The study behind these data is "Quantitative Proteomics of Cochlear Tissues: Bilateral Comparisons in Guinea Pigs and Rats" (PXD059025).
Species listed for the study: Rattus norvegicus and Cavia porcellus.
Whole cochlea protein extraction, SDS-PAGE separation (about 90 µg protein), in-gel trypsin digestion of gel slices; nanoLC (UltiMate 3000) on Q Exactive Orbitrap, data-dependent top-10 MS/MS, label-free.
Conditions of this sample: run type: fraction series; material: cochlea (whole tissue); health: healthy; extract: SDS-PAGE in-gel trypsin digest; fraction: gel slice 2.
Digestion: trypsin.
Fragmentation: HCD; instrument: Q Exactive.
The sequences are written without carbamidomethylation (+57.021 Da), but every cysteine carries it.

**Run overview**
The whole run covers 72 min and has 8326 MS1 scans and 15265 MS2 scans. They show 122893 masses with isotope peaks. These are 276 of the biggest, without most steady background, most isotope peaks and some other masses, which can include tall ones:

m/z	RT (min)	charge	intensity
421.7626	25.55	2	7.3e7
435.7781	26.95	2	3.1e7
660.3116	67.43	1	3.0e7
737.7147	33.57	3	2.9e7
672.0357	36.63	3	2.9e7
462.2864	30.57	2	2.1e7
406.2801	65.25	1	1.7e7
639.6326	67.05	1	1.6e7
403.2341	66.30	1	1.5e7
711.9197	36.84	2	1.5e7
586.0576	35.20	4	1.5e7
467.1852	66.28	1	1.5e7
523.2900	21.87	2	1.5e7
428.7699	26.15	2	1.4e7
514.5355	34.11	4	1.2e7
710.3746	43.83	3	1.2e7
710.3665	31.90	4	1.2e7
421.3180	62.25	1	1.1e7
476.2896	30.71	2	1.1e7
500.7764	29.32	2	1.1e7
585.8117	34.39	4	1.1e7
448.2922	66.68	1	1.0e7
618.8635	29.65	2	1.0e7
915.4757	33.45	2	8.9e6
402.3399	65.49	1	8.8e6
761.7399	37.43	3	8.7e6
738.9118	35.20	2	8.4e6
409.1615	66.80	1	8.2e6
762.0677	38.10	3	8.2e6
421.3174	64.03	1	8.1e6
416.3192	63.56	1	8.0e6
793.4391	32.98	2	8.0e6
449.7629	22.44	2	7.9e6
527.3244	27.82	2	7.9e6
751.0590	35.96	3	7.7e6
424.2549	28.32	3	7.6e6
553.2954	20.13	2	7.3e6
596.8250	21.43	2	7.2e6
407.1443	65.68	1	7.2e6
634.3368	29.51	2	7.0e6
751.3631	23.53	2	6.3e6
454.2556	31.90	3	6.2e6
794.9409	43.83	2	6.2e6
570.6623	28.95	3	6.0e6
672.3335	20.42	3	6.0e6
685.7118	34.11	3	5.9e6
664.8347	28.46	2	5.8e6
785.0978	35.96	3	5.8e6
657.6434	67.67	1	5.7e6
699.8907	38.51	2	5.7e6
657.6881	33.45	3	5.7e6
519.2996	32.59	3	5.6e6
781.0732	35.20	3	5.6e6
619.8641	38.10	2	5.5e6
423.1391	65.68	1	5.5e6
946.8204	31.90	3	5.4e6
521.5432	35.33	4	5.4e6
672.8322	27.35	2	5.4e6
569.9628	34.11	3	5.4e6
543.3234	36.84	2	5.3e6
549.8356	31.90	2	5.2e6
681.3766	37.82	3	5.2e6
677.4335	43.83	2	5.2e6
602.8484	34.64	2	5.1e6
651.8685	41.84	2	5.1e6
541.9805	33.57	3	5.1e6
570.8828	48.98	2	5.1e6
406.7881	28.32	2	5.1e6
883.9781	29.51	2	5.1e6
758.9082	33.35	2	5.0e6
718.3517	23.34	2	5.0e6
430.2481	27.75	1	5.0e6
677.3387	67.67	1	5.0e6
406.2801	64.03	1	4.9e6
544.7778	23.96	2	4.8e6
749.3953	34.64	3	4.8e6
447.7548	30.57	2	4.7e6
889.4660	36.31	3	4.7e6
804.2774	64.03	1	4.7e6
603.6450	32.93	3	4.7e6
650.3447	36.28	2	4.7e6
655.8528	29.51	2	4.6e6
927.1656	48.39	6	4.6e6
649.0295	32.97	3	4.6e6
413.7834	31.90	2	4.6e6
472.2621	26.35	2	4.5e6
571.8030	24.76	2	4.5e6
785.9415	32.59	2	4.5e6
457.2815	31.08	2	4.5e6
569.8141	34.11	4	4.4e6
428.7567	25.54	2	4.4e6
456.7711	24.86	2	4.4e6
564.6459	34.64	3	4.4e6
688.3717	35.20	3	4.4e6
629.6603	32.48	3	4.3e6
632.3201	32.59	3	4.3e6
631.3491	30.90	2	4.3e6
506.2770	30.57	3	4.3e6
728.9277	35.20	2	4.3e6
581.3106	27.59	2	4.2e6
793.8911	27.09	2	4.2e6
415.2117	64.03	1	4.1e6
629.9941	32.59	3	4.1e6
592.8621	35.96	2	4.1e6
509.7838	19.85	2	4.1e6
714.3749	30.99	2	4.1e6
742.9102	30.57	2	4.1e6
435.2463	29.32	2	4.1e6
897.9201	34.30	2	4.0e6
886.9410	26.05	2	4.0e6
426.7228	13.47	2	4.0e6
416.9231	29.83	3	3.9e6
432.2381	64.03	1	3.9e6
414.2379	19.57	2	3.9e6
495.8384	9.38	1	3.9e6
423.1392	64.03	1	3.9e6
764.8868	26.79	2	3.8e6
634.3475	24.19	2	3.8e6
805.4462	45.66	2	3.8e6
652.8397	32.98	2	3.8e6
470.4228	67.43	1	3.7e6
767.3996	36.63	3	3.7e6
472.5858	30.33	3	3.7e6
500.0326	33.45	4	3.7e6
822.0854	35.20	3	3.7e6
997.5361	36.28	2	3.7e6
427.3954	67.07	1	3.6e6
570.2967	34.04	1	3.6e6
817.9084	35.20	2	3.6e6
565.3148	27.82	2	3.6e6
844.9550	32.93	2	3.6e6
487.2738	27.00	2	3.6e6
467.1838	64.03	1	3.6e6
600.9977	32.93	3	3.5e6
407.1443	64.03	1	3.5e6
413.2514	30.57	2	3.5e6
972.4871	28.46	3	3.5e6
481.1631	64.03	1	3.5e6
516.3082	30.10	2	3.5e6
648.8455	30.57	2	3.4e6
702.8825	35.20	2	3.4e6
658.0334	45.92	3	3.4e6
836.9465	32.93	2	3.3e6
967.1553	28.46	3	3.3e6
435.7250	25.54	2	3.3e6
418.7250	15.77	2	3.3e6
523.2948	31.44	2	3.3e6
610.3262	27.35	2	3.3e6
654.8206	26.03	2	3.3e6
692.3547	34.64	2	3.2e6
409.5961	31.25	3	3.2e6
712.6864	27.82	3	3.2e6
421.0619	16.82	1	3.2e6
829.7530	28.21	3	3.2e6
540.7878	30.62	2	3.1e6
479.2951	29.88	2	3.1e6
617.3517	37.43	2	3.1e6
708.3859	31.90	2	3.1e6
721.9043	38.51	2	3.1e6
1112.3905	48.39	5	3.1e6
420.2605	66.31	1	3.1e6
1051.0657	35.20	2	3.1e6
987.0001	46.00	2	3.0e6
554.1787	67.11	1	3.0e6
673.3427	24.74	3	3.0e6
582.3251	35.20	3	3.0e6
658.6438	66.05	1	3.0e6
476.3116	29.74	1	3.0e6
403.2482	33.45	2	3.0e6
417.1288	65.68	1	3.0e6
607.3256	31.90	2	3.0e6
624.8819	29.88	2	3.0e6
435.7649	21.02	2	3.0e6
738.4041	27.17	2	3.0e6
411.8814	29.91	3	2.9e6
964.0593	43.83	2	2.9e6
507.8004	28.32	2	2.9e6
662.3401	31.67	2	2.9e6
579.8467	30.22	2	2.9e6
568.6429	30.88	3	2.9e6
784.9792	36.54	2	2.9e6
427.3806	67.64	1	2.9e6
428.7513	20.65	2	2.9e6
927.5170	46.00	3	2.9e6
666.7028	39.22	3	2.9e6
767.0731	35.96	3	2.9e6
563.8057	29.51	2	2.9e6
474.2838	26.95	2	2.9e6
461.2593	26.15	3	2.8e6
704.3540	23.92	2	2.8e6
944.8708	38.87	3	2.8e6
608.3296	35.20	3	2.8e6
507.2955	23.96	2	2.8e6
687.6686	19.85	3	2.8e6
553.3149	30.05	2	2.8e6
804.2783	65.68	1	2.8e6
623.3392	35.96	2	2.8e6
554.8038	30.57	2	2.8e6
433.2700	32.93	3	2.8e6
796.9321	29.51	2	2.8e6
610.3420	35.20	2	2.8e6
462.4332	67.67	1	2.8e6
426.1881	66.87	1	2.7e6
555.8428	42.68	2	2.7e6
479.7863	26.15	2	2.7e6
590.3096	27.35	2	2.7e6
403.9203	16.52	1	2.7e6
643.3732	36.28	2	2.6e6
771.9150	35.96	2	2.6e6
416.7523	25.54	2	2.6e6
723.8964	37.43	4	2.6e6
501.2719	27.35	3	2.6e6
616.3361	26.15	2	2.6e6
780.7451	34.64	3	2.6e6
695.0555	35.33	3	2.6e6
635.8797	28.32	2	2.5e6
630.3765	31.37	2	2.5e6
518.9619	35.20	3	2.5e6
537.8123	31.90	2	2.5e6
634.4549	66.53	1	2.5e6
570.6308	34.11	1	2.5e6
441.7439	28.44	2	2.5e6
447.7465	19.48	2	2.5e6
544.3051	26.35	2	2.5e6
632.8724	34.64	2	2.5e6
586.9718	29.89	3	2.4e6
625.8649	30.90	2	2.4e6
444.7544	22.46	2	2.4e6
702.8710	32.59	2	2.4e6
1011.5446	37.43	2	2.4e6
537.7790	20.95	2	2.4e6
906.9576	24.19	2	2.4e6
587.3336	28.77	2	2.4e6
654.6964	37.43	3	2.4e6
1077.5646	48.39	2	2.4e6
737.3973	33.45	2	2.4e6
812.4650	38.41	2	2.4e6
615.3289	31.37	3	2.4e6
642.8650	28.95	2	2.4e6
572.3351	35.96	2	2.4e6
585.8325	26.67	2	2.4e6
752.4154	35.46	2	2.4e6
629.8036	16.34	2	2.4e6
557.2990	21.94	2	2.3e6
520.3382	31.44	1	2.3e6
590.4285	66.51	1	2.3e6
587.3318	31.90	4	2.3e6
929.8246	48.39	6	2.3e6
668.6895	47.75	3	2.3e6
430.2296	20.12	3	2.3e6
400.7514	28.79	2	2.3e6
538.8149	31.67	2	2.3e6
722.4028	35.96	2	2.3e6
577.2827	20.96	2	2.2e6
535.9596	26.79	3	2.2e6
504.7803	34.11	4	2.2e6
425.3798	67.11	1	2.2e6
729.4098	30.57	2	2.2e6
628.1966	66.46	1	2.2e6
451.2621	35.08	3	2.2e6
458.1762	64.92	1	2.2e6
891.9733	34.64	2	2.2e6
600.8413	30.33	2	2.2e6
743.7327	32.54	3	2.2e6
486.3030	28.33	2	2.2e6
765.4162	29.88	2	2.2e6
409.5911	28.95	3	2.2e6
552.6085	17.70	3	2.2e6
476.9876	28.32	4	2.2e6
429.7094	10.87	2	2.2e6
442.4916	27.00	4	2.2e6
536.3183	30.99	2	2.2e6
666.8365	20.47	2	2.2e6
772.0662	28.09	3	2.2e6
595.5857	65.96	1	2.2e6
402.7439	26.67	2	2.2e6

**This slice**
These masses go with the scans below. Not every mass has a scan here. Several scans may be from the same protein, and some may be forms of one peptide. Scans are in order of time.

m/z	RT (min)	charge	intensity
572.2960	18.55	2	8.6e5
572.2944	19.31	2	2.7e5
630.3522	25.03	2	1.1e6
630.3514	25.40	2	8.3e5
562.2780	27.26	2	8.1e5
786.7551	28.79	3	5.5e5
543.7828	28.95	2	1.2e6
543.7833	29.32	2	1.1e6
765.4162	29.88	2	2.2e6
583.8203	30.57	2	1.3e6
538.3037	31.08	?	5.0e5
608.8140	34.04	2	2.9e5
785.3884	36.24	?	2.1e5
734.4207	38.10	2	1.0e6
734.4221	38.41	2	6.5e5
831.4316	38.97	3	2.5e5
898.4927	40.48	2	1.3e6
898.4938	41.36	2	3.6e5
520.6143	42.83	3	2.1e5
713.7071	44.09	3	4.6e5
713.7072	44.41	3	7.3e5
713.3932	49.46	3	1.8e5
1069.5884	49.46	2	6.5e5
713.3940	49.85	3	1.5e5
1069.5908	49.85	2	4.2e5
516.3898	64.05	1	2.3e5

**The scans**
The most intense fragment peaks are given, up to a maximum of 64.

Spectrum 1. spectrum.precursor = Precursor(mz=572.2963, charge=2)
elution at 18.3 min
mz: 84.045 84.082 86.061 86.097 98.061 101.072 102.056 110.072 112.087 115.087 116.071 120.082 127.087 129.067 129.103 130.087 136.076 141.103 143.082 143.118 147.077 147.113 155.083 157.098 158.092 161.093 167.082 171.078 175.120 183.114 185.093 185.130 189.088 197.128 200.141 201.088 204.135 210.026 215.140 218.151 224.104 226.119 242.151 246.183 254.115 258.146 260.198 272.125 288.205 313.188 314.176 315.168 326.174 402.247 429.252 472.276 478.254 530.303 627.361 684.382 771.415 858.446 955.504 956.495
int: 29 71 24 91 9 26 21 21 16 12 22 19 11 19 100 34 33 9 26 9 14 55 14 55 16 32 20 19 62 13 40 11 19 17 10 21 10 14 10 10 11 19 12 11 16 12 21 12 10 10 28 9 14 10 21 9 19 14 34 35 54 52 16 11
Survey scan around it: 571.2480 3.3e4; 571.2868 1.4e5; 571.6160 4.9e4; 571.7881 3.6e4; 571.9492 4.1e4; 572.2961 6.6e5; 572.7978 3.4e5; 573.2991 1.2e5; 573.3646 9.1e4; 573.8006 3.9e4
Fragment ions: y1 175.120, y2 288.205, y3 402.247, y4 530.303, y5 627.361, y6 684.382, y7 771.415, y8 858.446, y9 955.504, y9(2+) 478.254, b2 189.088, y1-17 158.092, b2-18 171.078, a2 161.093, a3 258.146, internal SPS-18 254.115, internal SPS 272.125, Imm-Q-17 84.045, Imm-L/I 86.097, Imm-Q 101.072, Imm-R-17 112.087
Proposed peptides: {"TSPSSGPQNLR": "99%"}
Protein: Collagen alpha-1(XIV) chain (COL14A1, A0A286XTG1, Cavia porcellus)

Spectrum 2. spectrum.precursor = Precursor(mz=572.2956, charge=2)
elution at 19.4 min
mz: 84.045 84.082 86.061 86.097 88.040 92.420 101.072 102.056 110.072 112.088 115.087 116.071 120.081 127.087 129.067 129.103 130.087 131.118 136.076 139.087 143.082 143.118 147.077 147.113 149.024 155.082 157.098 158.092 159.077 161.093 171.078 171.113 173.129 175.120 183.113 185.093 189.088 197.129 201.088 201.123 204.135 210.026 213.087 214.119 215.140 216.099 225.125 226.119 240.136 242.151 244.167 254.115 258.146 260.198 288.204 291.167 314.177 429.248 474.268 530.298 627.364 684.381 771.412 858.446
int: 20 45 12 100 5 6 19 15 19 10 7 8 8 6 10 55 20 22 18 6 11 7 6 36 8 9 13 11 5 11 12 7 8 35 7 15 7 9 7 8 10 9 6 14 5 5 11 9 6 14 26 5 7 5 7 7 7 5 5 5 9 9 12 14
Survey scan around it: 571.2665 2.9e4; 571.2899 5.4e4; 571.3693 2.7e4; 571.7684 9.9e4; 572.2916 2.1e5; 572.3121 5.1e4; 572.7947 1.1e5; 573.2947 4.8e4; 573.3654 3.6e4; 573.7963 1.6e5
Same precursor as scan 1. Shared peaks include scan 1's b2, y1, y2, y5, y6, y7 and y8.
Fragment ions: y1 175.120, y2 288.204, y5 627.364, y6 684.381, y7 771.412, y8 858.446, b2 189.088, y1-17 158.092, b2-18 171.078, a2 161.093, a3 258.146, Imm-Q-17 84.045, Imm-L/I 86.097, Imm-Q 101.072, Imm-R-17 112.088
Proposed peptides: {"TSPSSGPQNLR": "99%"}
Protein: Collagen alpha-1(XIV) chain (COL14A1, A0A286XTG1, Cavia porcellus)

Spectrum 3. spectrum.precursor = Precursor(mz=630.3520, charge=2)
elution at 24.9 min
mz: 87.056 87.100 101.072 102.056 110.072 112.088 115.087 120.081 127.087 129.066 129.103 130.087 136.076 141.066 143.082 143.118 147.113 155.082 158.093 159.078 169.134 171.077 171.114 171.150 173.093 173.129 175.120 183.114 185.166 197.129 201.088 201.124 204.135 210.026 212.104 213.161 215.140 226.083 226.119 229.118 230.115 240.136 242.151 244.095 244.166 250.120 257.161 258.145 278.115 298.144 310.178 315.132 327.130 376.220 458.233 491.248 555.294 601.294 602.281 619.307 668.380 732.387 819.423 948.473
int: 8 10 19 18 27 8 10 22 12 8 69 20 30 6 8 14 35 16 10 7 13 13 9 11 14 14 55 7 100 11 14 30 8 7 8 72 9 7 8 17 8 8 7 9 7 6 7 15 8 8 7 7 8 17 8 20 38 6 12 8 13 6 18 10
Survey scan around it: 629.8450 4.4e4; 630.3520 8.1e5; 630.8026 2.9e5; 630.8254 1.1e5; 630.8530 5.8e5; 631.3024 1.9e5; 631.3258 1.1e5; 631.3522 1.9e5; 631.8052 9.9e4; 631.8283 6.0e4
Fragment ions: y1 147.113, y3 376.220, y4 491.248, y5 619.307, y6 732.387, y7 819.423, y8 948.473, b2 213.161, y1-18 129.103, y1-17 130.087, y2-18 257.161, y2-17 258.145, y5-18 601.294, y5-17 602.281, a2 185.166, Imm-Q 101.072, Imm-E 102.056
Proposed peptides: {"IVVESIQDTQK": "99%"}
Protein: Collagen alpha-1(XIV) chain (COL14A1, A0A286XTG1, Cavia porcellus)

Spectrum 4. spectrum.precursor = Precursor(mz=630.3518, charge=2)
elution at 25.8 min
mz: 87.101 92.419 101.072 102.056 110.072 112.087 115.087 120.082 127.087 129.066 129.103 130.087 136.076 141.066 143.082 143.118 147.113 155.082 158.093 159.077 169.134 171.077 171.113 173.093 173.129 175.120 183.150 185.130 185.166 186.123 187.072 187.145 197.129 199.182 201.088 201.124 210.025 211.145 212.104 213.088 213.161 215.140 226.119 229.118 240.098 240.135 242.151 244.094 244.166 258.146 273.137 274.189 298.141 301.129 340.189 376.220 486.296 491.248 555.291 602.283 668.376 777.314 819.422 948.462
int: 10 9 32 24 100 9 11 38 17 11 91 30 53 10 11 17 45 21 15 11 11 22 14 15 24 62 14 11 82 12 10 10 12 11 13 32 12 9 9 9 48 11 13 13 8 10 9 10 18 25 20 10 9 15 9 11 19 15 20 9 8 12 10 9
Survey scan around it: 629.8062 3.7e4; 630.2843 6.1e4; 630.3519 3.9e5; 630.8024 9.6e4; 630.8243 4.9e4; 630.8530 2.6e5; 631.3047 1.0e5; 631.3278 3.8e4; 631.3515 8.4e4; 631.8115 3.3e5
The same precursor as scan 3. Shared peaks include scan 3's b2, y1, y3, y4, y7 and y8.
Fragment ions: y1 147.113, y3 376.220, y4 491.248, y7 819.422, y8 948.462, b2 213.161, y1-18 129.103, y1-17 130.087, y2-17 258.146, y5-17 602.283, a2 185.166, Imm-Q 101.072, Imm-E 102.056
Proposed peptides: {"IVVESIQDTQK": "99%"}
Protein: Collagen alpha-1(XIV) chain (COL14A1, A0A286XTG1, Cavia porcellus)

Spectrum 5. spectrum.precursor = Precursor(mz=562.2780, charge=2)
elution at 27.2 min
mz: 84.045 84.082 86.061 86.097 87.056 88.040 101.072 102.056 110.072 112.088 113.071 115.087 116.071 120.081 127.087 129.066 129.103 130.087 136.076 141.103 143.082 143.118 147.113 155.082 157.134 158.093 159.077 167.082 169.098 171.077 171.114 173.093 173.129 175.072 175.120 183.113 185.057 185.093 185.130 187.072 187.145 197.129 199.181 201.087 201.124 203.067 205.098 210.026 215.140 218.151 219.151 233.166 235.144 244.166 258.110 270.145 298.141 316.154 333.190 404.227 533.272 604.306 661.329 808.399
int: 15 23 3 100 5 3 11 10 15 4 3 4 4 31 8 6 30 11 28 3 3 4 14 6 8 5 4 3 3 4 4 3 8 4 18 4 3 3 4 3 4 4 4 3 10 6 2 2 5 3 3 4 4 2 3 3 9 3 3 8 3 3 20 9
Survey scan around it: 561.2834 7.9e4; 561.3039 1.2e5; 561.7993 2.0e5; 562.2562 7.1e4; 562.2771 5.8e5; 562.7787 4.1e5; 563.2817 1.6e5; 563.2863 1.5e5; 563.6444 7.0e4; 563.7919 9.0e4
Fragment ions: y1 175.120, y3 333.190, y4 404.227, y5 533.272, y6 604.306, y7 661.329, y8 808.399, b2 203.067, b3 316.154, y1-17 158.093, b2-18 185.057, b3-18 298.141, a1 88.040, a2 175.072, internal GA-28 101.072, internal GA 129.066, internal GT 159.077, internal AE-28 173.093, internal SL-28 173.129, internal SL-18 183.113, internal AE 201.087, internal SL 201.124, internal FG 205.098, internal GAE 258.110, Imm-E-18 84.045, Imm-L/I 86.097, Imm-E 102.056, Imm-R-17 112.088, Imm-F 120.081
Proposed peptides: {"DSLFGAEAGTR": "99%"}
Protein: Collagen alpha-1(XIV) chain (COL14A1, A0A286XTG1, Cavia porcellus)

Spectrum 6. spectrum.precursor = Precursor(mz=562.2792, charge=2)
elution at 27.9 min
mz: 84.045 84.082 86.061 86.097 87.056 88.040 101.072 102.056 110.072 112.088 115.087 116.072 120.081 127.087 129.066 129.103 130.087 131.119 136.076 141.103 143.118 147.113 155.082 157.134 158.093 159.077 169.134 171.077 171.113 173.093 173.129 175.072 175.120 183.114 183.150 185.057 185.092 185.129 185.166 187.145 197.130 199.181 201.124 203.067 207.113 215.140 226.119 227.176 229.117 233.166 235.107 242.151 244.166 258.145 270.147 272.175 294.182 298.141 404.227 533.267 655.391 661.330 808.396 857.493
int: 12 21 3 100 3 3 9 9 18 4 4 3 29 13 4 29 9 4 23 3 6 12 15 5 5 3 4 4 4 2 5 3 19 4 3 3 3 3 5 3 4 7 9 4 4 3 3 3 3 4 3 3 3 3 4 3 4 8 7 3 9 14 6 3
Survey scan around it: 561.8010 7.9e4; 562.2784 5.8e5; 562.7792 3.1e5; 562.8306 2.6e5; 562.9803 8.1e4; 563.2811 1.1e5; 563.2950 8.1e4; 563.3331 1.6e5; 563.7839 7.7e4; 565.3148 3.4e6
Same precursor as scan 5. Shared peaks include scan 5's b2, y1, y4, y5, y7 and y8.
Fragment ions: y1 175.120, y4 404.227, y5 533.267, y7 661.330, y8 808.396, b2 203.067, y1-17 158.093, b2-18 185.057, b3-18 298.141, a1 88.040, a2 175.072, Imm-E-18 84.045, Imm-L/I 86.097, Imm-E 102.056, Imm-R-17 112.088, Imm-F 120.081
Proposed peptides: {"DSLFGAEAGTR": "99%"}
Protein: Collagen alpha-1(XIV) chain (COL14A1, A0A286XTG1, Cavia porcellus)

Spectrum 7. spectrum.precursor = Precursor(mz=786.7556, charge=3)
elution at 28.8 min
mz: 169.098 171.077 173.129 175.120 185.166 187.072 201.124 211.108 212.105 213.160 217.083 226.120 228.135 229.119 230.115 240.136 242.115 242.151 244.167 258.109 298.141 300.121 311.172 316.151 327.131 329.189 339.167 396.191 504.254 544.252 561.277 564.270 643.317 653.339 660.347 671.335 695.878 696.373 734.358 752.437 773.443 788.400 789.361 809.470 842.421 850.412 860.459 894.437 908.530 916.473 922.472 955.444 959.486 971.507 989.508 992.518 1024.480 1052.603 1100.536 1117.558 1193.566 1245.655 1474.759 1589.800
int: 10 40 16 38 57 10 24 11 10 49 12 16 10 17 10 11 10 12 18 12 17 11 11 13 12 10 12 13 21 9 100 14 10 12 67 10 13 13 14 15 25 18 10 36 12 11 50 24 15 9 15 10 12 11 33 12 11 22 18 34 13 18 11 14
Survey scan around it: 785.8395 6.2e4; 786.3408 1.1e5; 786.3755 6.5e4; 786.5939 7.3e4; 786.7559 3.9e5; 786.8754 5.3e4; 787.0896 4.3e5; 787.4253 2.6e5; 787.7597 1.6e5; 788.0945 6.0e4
Against scan 3, this peptide measures about 1098.56 Da heavier. Recurring here: scan 3's b2. Shifted by that mass: that scan's y1 to 1245.655 (y12 here), y3 to 1474.759 (y14 here), y4 to 1589.800 (y15 here).
Fragment ions: y1 175.120, y5 504.254, y6 561.277, y7 660.347, y9 860.459, y10 989.508, y11 1117.558, y12 1245.655, y14 1474.759, y15 1589.800, y18(2+) 959.486, b2 213.160, y6-17 544.252, y7-17 643.317, y10-18 971.507, y11-17 1100.536, y16-18(2+) 850.412, a2 185.166, internal SI-28 173.129, internal SI 201.124, internal VE-18 211.108, internal TQ-18 212.105, internal ES 217.083, internal VE 229.119, internal TQ 230.115, internal IQ 242.151, internal QE 258.109, internal VES-18 298.141, internal VES 316.151
Proposed peptides: {"IVVESIQDTQKQESIVGGGTNR": "99%"}
Protein: Collagen alpha-1(XIV) chain (COL14A1, A0A286XTG1, Cavia porcellus)

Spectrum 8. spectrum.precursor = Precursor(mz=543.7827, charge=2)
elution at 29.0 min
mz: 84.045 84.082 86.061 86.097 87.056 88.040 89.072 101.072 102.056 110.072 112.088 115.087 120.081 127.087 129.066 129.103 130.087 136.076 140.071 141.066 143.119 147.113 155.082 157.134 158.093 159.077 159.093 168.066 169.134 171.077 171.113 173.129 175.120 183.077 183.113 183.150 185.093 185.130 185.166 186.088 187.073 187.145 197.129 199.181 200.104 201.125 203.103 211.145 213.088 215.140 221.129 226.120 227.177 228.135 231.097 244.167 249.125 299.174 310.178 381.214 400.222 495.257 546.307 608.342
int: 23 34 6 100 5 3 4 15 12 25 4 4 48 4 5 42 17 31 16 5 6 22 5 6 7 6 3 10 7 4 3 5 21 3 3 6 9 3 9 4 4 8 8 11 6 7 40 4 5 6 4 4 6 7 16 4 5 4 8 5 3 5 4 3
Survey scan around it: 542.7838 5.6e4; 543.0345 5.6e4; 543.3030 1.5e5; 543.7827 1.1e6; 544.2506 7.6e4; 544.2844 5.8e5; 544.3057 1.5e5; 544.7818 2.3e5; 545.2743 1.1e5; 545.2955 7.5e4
Fragment ions: y1 147.113, y2 310.178, y3 381.214, y4 495.257, y5 608.342, b2 231.097, y1-18 129.103, y1-17 130.087, b2-18 213.088, a2 203.103, internal NA-28 158.093, internal NA 186.088, internal TL-28 187.145, internal TL-18 197.129, internal TL 215.140, internal FT-28 221.129, internal LN 228.135, internal FT 249.125, internal LNA 299.174, internal TLNA 400.222, Imm-E-18 84.045, Imm-K-17 84.082, Imm-L/I 86.097, Imm-N 87.056, Imm-E 102.056, Imm-F 120.081, Imm-Y 136.076
Proposed peptides: {"TEFTLNAYK": "99%"}
Protein: Collagen alpha-1(XIV) chain (COL14A1, A0A286XTG1, Cavia porcellus)

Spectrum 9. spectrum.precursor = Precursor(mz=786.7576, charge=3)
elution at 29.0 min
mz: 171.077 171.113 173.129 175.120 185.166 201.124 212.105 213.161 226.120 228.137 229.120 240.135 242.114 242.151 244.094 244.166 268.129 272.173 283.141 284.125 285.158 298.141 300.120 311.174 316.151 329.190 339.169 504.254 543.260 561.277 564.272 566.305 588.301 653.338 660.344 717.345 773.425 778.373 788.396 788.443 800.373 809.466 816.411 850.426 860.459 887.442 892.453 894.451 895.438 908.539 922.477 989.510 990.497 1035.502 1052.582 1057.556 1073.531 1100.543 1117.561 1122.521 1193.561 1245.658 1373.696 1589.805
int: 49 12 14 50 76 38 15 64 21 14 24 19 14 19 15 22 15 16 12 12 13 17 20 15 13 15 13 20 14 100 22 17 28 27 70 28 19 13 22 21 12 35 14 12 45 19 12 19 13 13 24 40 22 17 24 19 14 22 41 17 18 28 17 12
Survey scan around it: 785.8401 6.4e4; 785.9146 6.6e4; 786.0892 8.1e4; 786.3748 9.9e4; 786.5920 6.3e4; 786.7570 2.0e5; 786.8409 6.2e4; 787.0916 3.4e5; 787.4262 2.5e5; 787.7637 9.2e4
The same precursor as scan 7 and at about the same time. The peaks in common include that scan's y5, y6, y7, y9, y10, y11, y12 and y15.
Fragment ions: y1 175.120, y5 504.254, y6 561.277, y7 660.344, y8 773.425, y9 860.459, y10 989.510, y11 1117.561, y12 1245.658, y15 1589.805, y20(2+) 1073.531, b2 213.161, y6-18 543.260, y11-17 1100.543, y16-18(2+) 850.426, a2 185.166, internal SI-28 173.129, internal SI 201.124, internal VE 229.120, internal IQ 242.151, internal QD 244.094, internal VES-18 298.141, internal VES 316.151
Proposed peptides: {"IVVESIQDTQKQESIVGGGTNR": "99%"}
Protein: Collagen alpha-1(XIV) chain (COL14A1, A0A286XTG1, Cavia porcellus)
Probably mixed in: GAGTGGLGLAVEGPSEAK, charge 2, m/z 785.91; its peaks: y6 588.301, y7 717.345, y8 816.411, y11 1057.556

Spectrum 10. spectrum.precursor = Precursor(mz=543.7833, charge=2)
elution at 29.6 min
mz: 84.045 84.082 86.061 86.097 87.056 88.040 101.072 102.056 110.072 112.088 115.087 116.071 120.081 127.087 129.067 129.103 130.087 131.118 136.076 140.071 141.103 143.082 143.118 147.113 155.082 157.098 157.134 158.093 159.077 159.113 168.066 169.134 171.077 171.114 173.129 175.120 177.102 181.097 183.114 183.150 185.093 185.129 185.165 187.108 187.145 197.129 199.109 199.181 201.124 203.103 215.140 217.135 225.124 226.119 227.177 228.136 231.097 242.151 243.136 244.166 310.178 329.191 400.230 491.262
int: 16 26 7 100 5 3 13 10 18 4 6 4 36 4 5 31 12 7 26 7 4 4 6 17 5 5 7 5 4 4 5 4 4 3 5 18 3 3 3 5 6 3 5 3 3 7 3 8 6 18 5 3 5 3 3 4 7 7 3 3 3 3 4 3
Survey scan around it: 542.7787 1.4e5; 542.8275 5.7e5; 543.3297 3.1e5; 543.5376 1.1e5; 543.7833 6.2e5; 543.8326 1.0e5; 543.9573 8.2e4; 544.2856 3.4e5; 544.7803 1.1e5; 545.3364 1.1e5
The same precursor as scan 8. Recurring here: that scan's b2, y1 and y2.
Fragment ions: y1 147.113, y2 310.178, b2 231.097, y1-18 129.103, y1-17 130.087, a2 203.103, Imm-E-18 84.045, Imm-K-17 84.082, Imm-L/I 86.097, Imm-N 87.056, Imm-E 102.056, Imm-F 120.081, Imm-Y 136.076
Proposed peptides: {"TEFTLNAYK": "90%"}
Protein: Collagen alpha-1(XIV) chain (COL14A1, A0A286XTG1, Cavia porcellus)

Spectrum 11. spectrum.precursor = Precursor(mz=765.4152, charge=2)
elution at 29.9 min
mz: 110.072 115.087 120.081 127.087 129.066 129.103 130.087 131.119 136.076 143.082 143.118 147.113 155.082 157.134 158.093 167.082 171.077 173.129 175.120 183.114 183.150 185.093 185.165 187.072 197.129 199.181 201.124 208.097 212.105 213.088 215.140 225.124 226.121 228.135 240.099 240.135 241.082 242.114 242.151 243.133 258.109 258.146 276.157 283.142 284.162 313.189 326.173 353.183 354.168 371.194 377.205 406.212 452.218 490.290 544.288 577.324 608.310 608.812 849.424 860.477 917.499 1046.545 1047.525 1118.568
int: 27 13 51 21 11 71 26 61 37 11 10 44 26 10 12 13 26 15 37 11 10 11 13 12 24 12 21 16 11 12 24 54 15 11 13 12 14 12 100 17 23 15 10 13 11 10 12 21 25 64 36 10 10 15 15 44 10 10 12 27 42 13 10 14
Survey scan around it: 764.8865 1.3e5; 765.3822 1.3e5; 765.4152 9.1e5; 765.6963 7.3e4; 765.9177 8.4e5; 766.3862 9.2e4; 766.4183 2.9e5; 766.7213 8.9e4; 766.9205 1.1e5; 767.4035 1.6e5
Fragment ions: y1 147.113, y2 276.157, y3 377.205, y4 490.290, y5 577.324, y8 860.477, y9 917.499, y10 1046.545, b2 242.151, b3 371.194, y1-18 129.103, y1-17 130.087, y2-18 258.146, b2-17 225.124, b3-18 353.183, b3-17 354.168, internal GPS 242.114, internal PSV 284.162
Proposed peptides: {"LQELEGPSVSITEK": "99%"}
Protein: Collagen alpha-1(XIV) chain (COL14A1, A0A286XTG1, Cavia porcellus)

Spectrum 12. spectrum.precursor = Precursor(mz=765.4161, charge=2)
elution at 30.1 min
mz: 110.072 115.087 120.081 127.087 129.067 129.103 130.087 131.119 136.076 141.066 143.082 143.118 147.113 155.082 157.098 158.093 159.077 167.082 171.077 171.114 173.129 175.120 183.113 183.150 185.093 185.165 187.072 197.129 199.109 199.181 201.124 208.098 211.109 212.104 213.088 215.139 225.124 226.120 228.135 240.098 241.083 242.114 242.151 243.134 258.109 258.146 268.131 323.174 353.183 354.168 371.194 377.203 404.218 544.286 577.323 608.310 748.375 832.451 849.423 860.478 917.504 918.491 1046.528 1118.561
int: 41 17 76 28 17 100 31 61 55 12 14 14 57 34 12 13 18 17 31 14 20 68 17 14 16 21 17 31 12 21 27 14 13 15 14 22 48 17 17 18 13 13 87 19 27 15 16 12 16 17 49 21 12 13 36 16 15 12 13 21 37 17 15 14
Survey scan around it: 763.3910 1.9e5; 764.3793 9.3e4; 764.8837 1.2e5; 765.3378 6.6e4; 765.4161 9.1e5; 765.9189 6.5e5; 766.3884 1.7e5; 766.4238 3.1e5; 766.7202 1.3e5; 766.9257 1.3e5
Same precursor as scan 11 and at about the same time. Recurring here: scan 11's b2, b3, y1, y3, y5, y8, y9 and y10.
Fragment ions: y1 147.113, y3 377.203, y5 577.323, y8 860.478, y9 917.504, y10 1046.528, b2 242.151, b3 371.194, y1-18 129.103, y1-17 130.087, y2-18 258.146, b2-17 225.124, b3-18 353.183, b3-17 354.168, internal GPS 242.114
Proposed peptides: {"LQELEGPSVSITEK": "99%"}
Protein: Collagen alpha-1(XIV) chain (COL14A1, A0A286XTG1, Cavia porcellus)

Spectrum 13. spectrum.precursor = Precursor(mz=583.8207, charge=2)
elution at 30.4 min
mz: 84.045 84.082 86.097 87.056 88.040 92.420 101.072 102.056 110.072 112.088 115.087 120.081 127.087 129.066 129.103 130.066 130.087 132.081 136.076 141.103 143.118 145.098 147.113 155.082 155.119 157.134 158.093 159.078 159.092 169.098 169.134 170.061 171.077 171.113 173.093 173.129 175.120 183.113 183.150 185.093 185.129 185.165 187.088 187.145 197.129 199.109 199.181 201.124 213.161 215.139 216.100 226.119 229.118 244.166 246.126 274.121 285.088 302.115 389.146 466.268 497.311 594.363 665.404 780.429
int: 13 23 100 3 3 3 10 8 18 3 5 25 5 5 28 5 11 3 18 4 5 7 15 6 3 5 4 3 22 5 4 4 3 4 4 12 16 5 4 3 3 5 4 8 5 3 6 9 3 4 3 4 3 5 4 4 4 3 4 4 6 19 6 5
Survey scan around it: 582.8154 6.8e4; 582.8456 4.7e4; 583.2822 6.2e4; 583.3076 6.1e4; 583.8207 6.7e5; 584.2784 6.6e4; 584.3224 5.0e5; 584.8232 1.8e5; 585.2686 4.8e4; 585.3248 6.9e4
Fragment ions: y1 147.113, y5 497.311, y6 594.363, y7 665.404, y8 780.429, b2 201.124, y1-18 129.103, y1-17 130.087, b2-18 183.113, a2 173.129, internal SWD 389.146, Imm-K-17 84.082, Imm-L/I 86.097, Imm-D 88.040, Imm-W 159.092
Proposed peptides: {"ISWDAPPGPVK": "99%"}
Protein: Collagen alpha-1(XIV) chain (COL14A1, A0A286XTG1, Cavia porcellus)

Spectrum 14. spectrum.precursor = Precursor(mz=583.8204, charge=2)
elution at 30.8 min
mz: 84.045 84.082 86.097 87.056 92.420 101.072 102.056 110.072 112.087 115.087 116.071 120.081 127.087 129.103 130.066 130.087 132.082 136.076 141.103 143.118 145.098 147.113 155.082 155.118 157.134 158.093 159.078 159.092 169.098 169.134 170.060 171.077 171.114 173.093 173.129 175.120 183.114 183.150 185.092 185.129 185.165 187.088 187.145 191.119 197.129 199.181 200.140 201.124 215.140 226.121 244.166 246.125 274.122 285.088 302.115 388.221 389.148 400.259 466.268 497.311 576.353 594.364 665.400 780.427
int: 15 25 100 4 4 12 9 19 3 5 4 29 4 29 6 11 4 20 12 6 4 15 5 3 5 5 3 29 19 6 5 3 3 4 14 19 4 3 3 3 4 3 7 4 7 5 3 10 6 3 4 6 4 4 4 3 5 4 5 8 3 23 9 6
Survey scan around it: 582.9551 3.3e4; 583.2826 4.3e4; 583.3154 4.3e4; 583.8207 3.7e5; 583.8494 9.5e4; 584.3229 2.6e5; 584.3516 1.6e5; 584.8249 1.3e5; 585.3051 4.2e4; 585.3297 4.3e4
The same precursor as scan 13 and at about the same time. Recurring here: that scan's b2, y1, y5, y6, y7 and y8.
Fragment ions: y1 147.113, y4 400.259, y5 497.311, y6 594.364, y7 665.400, y8 780.427, b2 201.124, y1-18 129.103, y1-17 130.087, b2-18 183.114, a2 173.129, internal SWD 389.148, Imm-K-17 84.082, Imm-L/I 86.097, Imm-W 159.092
Proposed peptides: {"ISWDAPPGPVK": "99%"}
Protein: Collagen alpha-1(XIV) chain (COL14A1, A0A286XTG1, Cavia porcellus)

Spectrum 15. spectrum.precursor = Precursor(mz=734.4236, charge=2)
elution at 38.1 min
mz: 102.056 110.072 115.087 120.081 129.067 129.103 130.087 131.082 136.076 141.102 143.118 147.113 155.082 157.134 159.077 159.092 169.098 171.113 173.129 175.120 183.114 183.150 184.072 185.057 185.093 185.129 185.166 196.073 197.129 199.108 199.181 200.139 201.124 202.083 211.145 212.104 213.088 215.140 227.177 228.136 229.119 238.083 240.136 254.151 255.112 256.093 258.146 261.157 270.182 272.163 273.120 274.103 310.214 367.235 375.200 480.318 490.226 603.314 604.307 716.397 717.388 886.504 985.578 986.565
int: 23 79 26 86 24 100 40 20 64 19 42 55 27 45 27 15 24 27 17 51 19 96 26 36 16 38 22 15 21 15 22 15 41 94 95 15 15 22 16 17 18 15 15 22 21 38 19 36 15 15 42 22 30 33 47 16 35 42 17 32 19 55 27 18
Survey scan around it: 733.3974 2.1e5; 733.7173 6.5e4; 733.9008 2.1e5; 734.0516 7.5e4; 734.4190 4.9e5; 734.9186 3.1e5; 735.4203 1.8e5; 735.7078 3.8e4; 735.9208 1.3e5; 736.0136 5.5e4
Fragment ions: y1 147.113, y3 261.157, y4 375.200, y5 490.226, y6 603.314, y7 716.397, y9 886.504, y10 985.578, b2 202.083, b3 273.120, y1-18 129.103, y1-17 130.087, b2-18 184.072, b2-17 185.057, b3-18 255.112, b3-17 256.093, internal LVG 270.182, internal PLV 310.214, internal PLVG 367.235, internal PLVGI 480.318
Proposed peptides: {"NSAPLVGIILDNGGK": "99%"}
Protein: Collagen alpha-1(XIV) chain (COL14A1, A0A286XTG1, Cavia porcellus)

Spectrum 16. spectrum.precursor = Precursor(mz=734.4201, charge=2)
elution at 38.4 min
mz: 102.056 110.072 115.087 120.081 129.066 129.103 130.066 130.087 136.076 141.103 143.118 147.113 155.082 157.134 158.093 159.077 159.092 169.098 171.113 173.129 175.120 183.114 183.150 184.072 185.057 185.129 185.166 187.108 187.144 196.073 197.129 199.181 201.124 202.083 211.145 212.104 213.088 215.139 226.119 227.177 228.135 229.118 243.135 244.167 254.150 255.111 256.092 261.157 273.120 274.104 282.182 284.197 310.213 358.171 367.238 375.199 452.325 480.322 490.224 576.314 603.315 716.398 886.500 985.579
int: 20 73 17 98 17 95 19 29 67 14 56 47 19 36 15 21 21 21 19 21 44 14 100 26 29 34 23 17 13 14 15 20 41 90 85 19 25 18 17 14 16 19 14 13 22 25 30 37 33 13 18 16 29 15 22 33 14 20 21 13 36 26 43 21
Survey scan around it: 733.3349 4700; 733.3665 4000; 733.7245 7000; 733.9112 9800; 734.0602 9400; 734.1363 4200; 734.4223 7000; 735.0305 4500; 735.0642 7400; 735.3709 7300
The same precursor as scan 15 and at about the same time. Shared peaks include scan 15's y1, y3, y4, y5, y6, y7, y9 and y10.
Fragment ions: y1 147.113, y3 261.157, y4 375.199, y5 490.224, y6 603.315, y7 716.398, y9 886.500, y10 985.579, b2 202.083, b3 273.120, y1-18 129.103, y1-17 130.087, y2-17 187.108, y4-17 358.171, b2-18 184.072, b2-17 185.057, b3-18 255.111, b3-17 256.092, internal APL 282.182, internal GII 284.197, internal PLV 310.213, internal PLVG 367.238, internal PLVGI 480.322
Proposed peptides: {"NSAPLVGIILDNGGK": "99%"}
Protein: Collagen alpha-1(XIV) chain (COL14A1, A0A286XTG1, Cavia porcellus)

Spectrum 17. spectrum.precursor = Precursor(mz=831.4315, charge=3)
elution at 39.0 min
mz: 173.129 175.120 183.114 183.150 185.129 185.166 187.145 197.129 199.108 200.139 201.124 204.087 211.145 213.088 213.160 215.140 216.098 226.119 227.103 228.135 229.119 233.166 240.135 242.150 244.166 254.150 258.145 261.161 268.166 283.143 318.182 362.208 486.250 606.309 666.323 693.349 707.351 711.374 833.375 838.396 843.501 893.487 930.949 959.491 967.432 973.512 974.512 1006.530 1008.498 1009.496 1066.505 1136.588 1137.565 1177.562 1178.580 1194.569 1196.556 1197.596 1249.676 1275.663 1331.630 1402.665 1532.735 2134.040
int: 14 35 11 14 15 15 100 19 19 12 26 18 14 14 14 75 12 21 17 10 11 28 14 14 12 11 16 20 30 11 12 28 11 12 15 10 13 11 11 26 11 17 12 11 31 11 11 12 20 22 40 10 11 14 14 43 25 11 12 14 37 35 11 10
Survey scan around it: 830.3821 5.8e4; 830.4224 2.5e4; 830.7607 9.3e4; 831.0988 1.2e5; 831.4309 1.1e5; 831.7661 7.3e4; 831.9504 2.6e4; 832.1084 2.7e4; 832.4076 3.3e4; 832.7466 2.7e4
Fragment ions: y1 175.120, y5 606.309, y6 707.351, y7 838.396, y8 967.432, y9 1066.505, y10 1194.569, y11 1331.630, y11(2+) 666.323, y12 1402.665, y18(2+) 1008.498, b2 215.140, b3 362.208, b2-18 197.129, a2 187.145, internal VT-28 173.129, internal VT-18 183.114, internal QV-28 200.139, internal VT 201.124, internal QV 228.135, internal DL 229.119, internal LF-28 233.166, internal GVT-18 240.135, internal LQ 242.150, internal GVT 258.145, internal LF 261.161, internal FLG 318.182
Proposed peptides: {"TLFLGVTDLQAHQVEMTSLCAR as its M+2 isotope": "99%"}
Protein: Collagen alpha-1(XIV) chain (COL14A1, A0A286XTG1, Cavia porcellus)

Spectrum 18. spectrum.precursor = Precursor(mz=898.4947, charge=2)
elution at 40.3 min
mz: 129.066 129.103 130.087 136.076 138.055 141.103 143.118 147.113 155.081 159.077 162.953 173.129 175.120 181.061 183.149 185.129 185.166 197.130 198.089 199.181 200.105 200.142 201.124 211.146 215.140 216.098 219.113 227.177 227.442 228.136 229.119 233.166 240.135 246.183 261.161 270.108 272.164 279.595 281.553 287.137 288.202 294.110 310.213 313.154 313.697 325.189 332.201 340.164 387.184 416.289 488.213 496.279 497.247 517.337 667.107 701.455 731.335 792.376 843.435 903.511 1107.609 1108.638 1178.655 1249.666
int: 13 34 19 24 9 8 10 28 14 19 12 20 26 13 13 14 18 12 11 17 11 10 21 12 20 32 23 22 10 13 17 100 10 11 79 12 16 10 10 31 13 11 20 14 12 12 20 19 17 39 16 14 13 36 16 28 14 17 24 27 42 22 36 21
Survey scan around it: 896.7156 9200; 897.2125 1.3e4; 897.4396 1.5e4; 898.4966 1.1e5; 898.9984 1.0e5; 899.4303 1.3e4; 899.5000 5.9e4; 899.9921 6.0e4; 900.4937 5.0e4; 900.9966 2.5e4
Fragment ions: y1 147.113, y2 246.183, y4 416.289, y5 517.337, y7 701.455, y9 903.511, y11 1107.609, y12 1178.655, y13 1249.666, b2 261.161, b3 332.201, y1-18 129.103, y1-17 130.087, a2 233.166, internal AAG 200.105, internal LTG 272.164, internal ASQ 287.137
Proposed peptides: {"IFASQAAGFSDALTGLVK": "99%"}
Protein: Collagen alpha-1(XIV) chain (COL14A1, A0A286XTG1, Cavia porcellus)

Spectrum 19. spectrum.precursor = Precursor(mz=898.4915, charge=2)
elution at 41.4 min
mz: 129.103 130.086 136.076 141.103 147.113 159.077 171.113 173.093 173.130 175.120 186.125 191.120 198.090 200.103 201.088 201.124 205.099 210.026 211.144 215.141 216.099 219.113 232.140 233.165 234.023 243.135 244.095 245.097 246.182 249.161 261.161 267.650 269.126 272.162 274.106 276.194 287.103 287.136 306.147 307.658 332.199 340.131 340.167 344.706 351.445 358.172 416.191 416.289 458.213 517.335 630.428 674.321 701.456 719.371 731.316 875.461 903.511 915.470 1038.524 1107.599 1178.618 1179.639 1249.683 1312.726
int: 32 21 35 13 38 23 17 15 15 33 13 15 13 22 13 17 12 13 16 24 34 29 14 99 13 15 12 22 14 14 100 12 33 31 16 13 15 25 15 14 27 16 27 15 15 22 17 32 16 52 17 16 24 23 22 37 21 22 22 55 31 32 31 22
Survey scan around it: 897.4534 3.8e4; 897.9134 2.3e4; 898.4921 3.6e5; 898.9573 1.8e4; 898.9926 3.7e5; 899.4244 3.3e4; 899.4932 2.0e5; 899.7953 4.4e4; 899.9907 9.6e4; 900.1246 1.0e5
The same precursor as scan 18. Shared peaks include that scan's y1, y2, y4, y5, y7, y9, y11 and y13.
Fragment ions: y1 147.113, y2 246.182, y4 416.289, y5 517.335, y6 630.428, y7 701.456, y9 903.511, y11 1107.599, y13 1249.683, b2 261.161, b3 332.199, y1-18 129.103, y1-17 130.086, a2 233.165, internal AAG 200.103, internal ASQ-18 269.126, internal LTG 272.162, internal SDA 274.106, internal ASQ 287.136, internal FAS 306.147, internal ASQA 358.172
Proposed peptides: {"IFASQAAGFSDALTGLVK": "99%"}
Protein: Collagen alpha-1(XIV) chain (COL14A1, A0A286XTG1, Cavia porcellus)

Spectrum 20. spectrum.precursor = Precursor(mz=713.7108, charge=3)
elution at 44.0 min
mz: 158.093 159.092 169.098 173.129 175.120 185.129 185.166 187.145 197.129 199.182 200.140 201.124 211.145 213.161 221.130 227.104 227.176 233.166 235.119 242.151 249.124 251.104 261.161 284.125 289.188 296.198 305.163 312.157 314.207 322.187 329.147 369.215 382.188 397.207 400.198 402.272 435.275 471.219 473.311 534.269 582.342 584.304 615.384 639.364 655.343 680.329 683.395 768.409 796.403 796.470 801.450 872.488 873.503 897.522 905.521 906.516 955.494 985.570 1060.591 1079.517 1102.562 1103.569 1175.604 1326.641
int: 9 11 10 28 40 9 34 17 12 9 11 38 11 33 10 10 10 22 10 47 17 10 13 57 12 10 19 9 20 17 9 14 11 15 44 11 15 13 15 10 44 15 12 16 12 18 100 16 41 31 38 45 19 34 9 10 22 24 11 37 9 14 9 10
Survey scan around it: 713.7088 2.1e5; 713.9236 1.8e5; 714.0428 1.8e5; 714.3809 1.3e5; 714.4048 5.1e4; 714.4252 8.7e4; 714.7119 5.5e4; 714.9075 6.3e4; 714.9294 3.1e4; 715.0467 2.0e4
Fragment ions: y1 175.120, y2 322.187, y3 435.275, y4 582.342, y5 683.395, y6 796.470, y7 897.522, y8 1060.591, y9 1175.604, b3 400.198, b4(2+) 249.124, b7 796.403, b10 1079.517, y1-17 158.093, y2-17 305.163, b3-18 382.188, a7 768.409, internal PEG 284.125, internal PEGL 397.207
Proposed peptides: {"YVHPEGLPADYTITFLFR": "99%"}
Protein: Collagen alpha-1(XIV) chain (COL14A1, A0A286XTG1, Cavia porcellus)

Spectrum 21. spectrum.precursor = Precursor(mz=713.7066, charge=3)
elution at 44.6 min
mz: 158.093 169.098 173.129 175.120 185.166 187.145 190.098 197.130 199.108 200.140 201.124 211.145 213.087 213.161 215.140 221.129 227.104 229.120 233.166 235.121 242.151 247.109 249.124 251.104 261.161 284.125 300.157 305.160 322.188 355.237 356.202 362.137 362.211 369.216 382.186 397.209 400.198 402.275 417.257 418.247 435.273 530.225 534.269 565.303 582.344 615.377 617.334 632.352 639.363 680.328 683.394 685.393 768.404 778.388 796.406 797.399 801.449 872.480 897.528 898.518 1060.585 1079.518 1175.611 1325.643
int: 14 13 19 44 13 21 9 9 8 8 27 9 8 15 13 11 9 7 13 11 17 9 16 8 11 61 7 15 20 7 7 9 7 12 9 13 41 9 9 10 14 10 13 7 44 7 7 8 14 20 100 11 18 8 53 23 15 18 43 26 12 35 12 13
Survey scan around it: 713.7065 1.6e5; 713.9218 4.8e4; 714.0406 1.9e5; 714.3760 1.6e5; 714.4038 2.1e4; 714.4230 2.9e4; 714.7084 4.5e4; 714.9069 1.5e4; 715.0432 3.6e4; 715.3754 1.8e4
Same precursor as scan 20. Recurring here: that scan's y1, y2, y3, y4, y5, y7, y8 and y9.
Fragment ions: y1 175.120, y2 322.188, y3 435.273, y4 582.344, y5 683.394, y7 897.528, y8 1060.585, y9 1175.611, b3 400.198, b7 796.406, b10 1079.518, y1-17 158.093, y2-17 305.160, y3-17 418.247, b3-18 382.186, b7-18 778.388, a7 768.404, internal PA 169.098, internal TI-28 187.145, internal TI-18 197.130, internal PE-28 199.108, internal LP 211.145, internal TI 215.140, internal TF-28 221.129, internal PE 227.104, internal FL-28 233.166, internal HP 235.121, internal TF 249.124, internal FL 261.161, internal PEG 284.125, internal EGL 300.157, internal ITF 362.211, internal PEGL 397.209, internal PEGLPA 565.303
Proposed peptides: {"YVHPEGLPADYTITFLFR": "99%"}
Protein: Collagen alpha-1(XIV) chain (COL14A1, A0A286XTG1, Cavia porcellus)

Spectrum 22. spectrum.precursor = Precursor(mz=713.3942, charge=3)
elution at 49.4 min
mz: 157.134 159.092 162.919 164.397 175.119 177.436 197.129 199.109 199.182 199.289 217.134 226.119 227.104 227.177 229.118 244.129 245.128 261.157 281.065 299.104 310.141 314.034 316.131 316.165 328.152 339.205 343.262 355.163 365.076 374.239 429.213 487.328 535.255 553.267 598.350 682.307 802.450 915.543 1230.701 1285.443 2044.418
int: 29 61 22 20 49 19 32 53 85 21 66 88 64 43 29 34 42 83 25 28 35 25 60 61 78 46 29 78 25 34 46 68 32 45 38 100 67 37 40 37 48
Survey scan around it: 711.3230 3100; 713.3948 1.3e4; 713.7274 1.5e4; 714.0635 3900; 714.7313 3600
Fragment ions: y2 261.157, y3 374.239, y4 487.328, y6 802.450, y7 915.543, y10 1230.701, b2 227.177, y2-17 244.129, y5-18 598.350, a2 199.182, internal PET-18 310.141, internal PET 328.152, internal PQE 355.163, internal LWE 429.213, internal PETPQ 553.267, internal PETPQE 682.307, Imm-W 159.092
Proposed peptides: {"ILPETPQEPFALWEILNK": "90%"}
Protein: Collagen alpha-1(XIV) chain (COL14A1, A0A286XTG1, Cavia porcellus)

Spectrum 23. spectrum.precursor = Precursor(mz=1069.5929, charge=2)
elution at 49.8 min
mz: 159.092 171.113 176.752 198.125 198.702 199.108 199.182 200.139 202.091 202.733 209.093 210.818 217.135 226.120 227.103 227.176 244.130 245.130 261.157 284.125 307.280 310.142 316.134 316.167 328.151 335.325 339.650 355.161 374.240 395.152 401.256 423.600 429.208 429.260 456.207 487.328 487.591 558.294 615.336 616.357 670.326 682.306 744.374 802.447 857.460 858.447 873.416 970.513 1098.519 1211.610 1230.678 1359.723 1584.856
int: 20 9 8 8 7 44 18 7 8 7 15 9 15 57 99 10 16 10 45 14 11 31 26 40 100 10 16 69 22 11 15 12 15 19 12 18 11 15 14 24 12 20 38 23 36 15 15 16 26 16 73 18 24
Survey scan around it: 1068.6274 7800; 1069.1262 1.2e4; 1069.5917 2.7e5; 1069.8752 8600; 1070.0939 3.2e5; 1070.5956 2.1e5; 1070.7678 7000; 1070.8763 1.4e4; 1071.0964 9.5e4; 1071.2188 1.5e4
The same neutral mass as scan 22, at another charge and at about the same time. The peaks in common include that scan's b2, y2, y3, y4, y6 and y10.
Fragment ions: y2 261.157, y3 374.240, y4 487.328, y5 616.357, y6 802.447, y10 1230.678, y11 1359.723, y13 1584.856, b2 227.176, y2-17 244.130, a2 199.182, internal PET-18 310.142, internal PFA 316.167, internal PET 328.151, internal PQE 355.161, internal ETPQ 456.207, internal PETPQE 682.306, internal PFALWE 744.374, Imm-W 159.092
Proposed peptides: {"ILPETPQEPFALWEILNK": "99%"}
Protein: Collagen alpha-1(XIV) chain (COL14A1, A0A286XTG1, Cavia porcellus)

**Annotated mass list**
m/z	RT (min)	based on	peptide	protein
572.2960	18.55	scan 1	TSPSSGPQNLR	COL14A1
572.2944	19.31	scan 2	TSPSSGPQNLR	COL14A1
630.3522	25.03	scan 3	IVVESIQDTQK	COL14A1
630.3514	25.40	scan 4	IVVESIQDTQK	COL14A1
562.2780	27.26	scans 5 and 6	DSLFGAEAGTR	COL14A1
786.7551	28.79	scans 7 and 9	IVVESIQDTQKQESIVGGGTNR	COL14A1
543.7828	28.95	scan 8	TEFTLNAYK	COL14A1
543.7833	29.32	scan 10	TEFTLNAYK	COL14A1
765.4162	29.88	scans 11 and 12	LQELEGPSVSITEK	COL14A1
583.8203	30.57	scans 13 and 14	ISWDAPPGPVK	COL14A1
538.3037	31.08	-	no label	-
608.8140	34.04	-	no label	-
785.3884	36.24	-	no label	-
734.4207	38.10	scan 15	NSAPLVGIILDNGGK	COL14A1
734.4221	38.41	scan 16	NSAPLVGIILDNGGK	COL14A1
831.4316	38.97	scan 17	TLFLGVTDLQAHQVEMTSLCAR as its M+2 isotope	COL14A1
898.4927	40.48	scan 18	IFASQAAGFSDALTGLVK	COL14A1
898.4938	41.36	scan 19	IFASQAAGFSDALTGLVK	COL14A1
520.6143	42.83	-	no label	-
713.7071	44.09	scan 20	YVHPEGLPADYTITFLFR	COL14A1
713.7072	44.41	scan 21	YVHPEGLPADYTITFLFR	COL14A1
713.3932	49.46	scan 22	ILPETPQEPFALWEILNK	COL14A1
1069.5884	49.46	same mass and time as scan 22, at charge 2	ILPETPQEPFALWEILNK	COL14A1
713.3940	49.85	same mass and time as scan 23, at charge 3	ILPETPQEPFALWEILNK	COL14A1
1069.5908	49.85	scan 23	ILPETPQEPFALWEILNK	COL14A1
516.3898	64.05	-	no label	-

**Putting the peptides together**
- Scans 1, 2, 3, 4, 5, 6, 7, 8, 9, 10, 11, 12, 13, 14, 15, 16, 17, 18, 19, 20, 21, 22 and 23: 12 peptides of Collagen alpha-1(XIV) chain (COL14A1, A0A286XTG1, Cavia porcellus). These scans cover residues 827-837, 848-858, 900-939, 951-972, 992-1005, 1084-1092, 1122-1132 and 1277-1327 of its 1800 residues.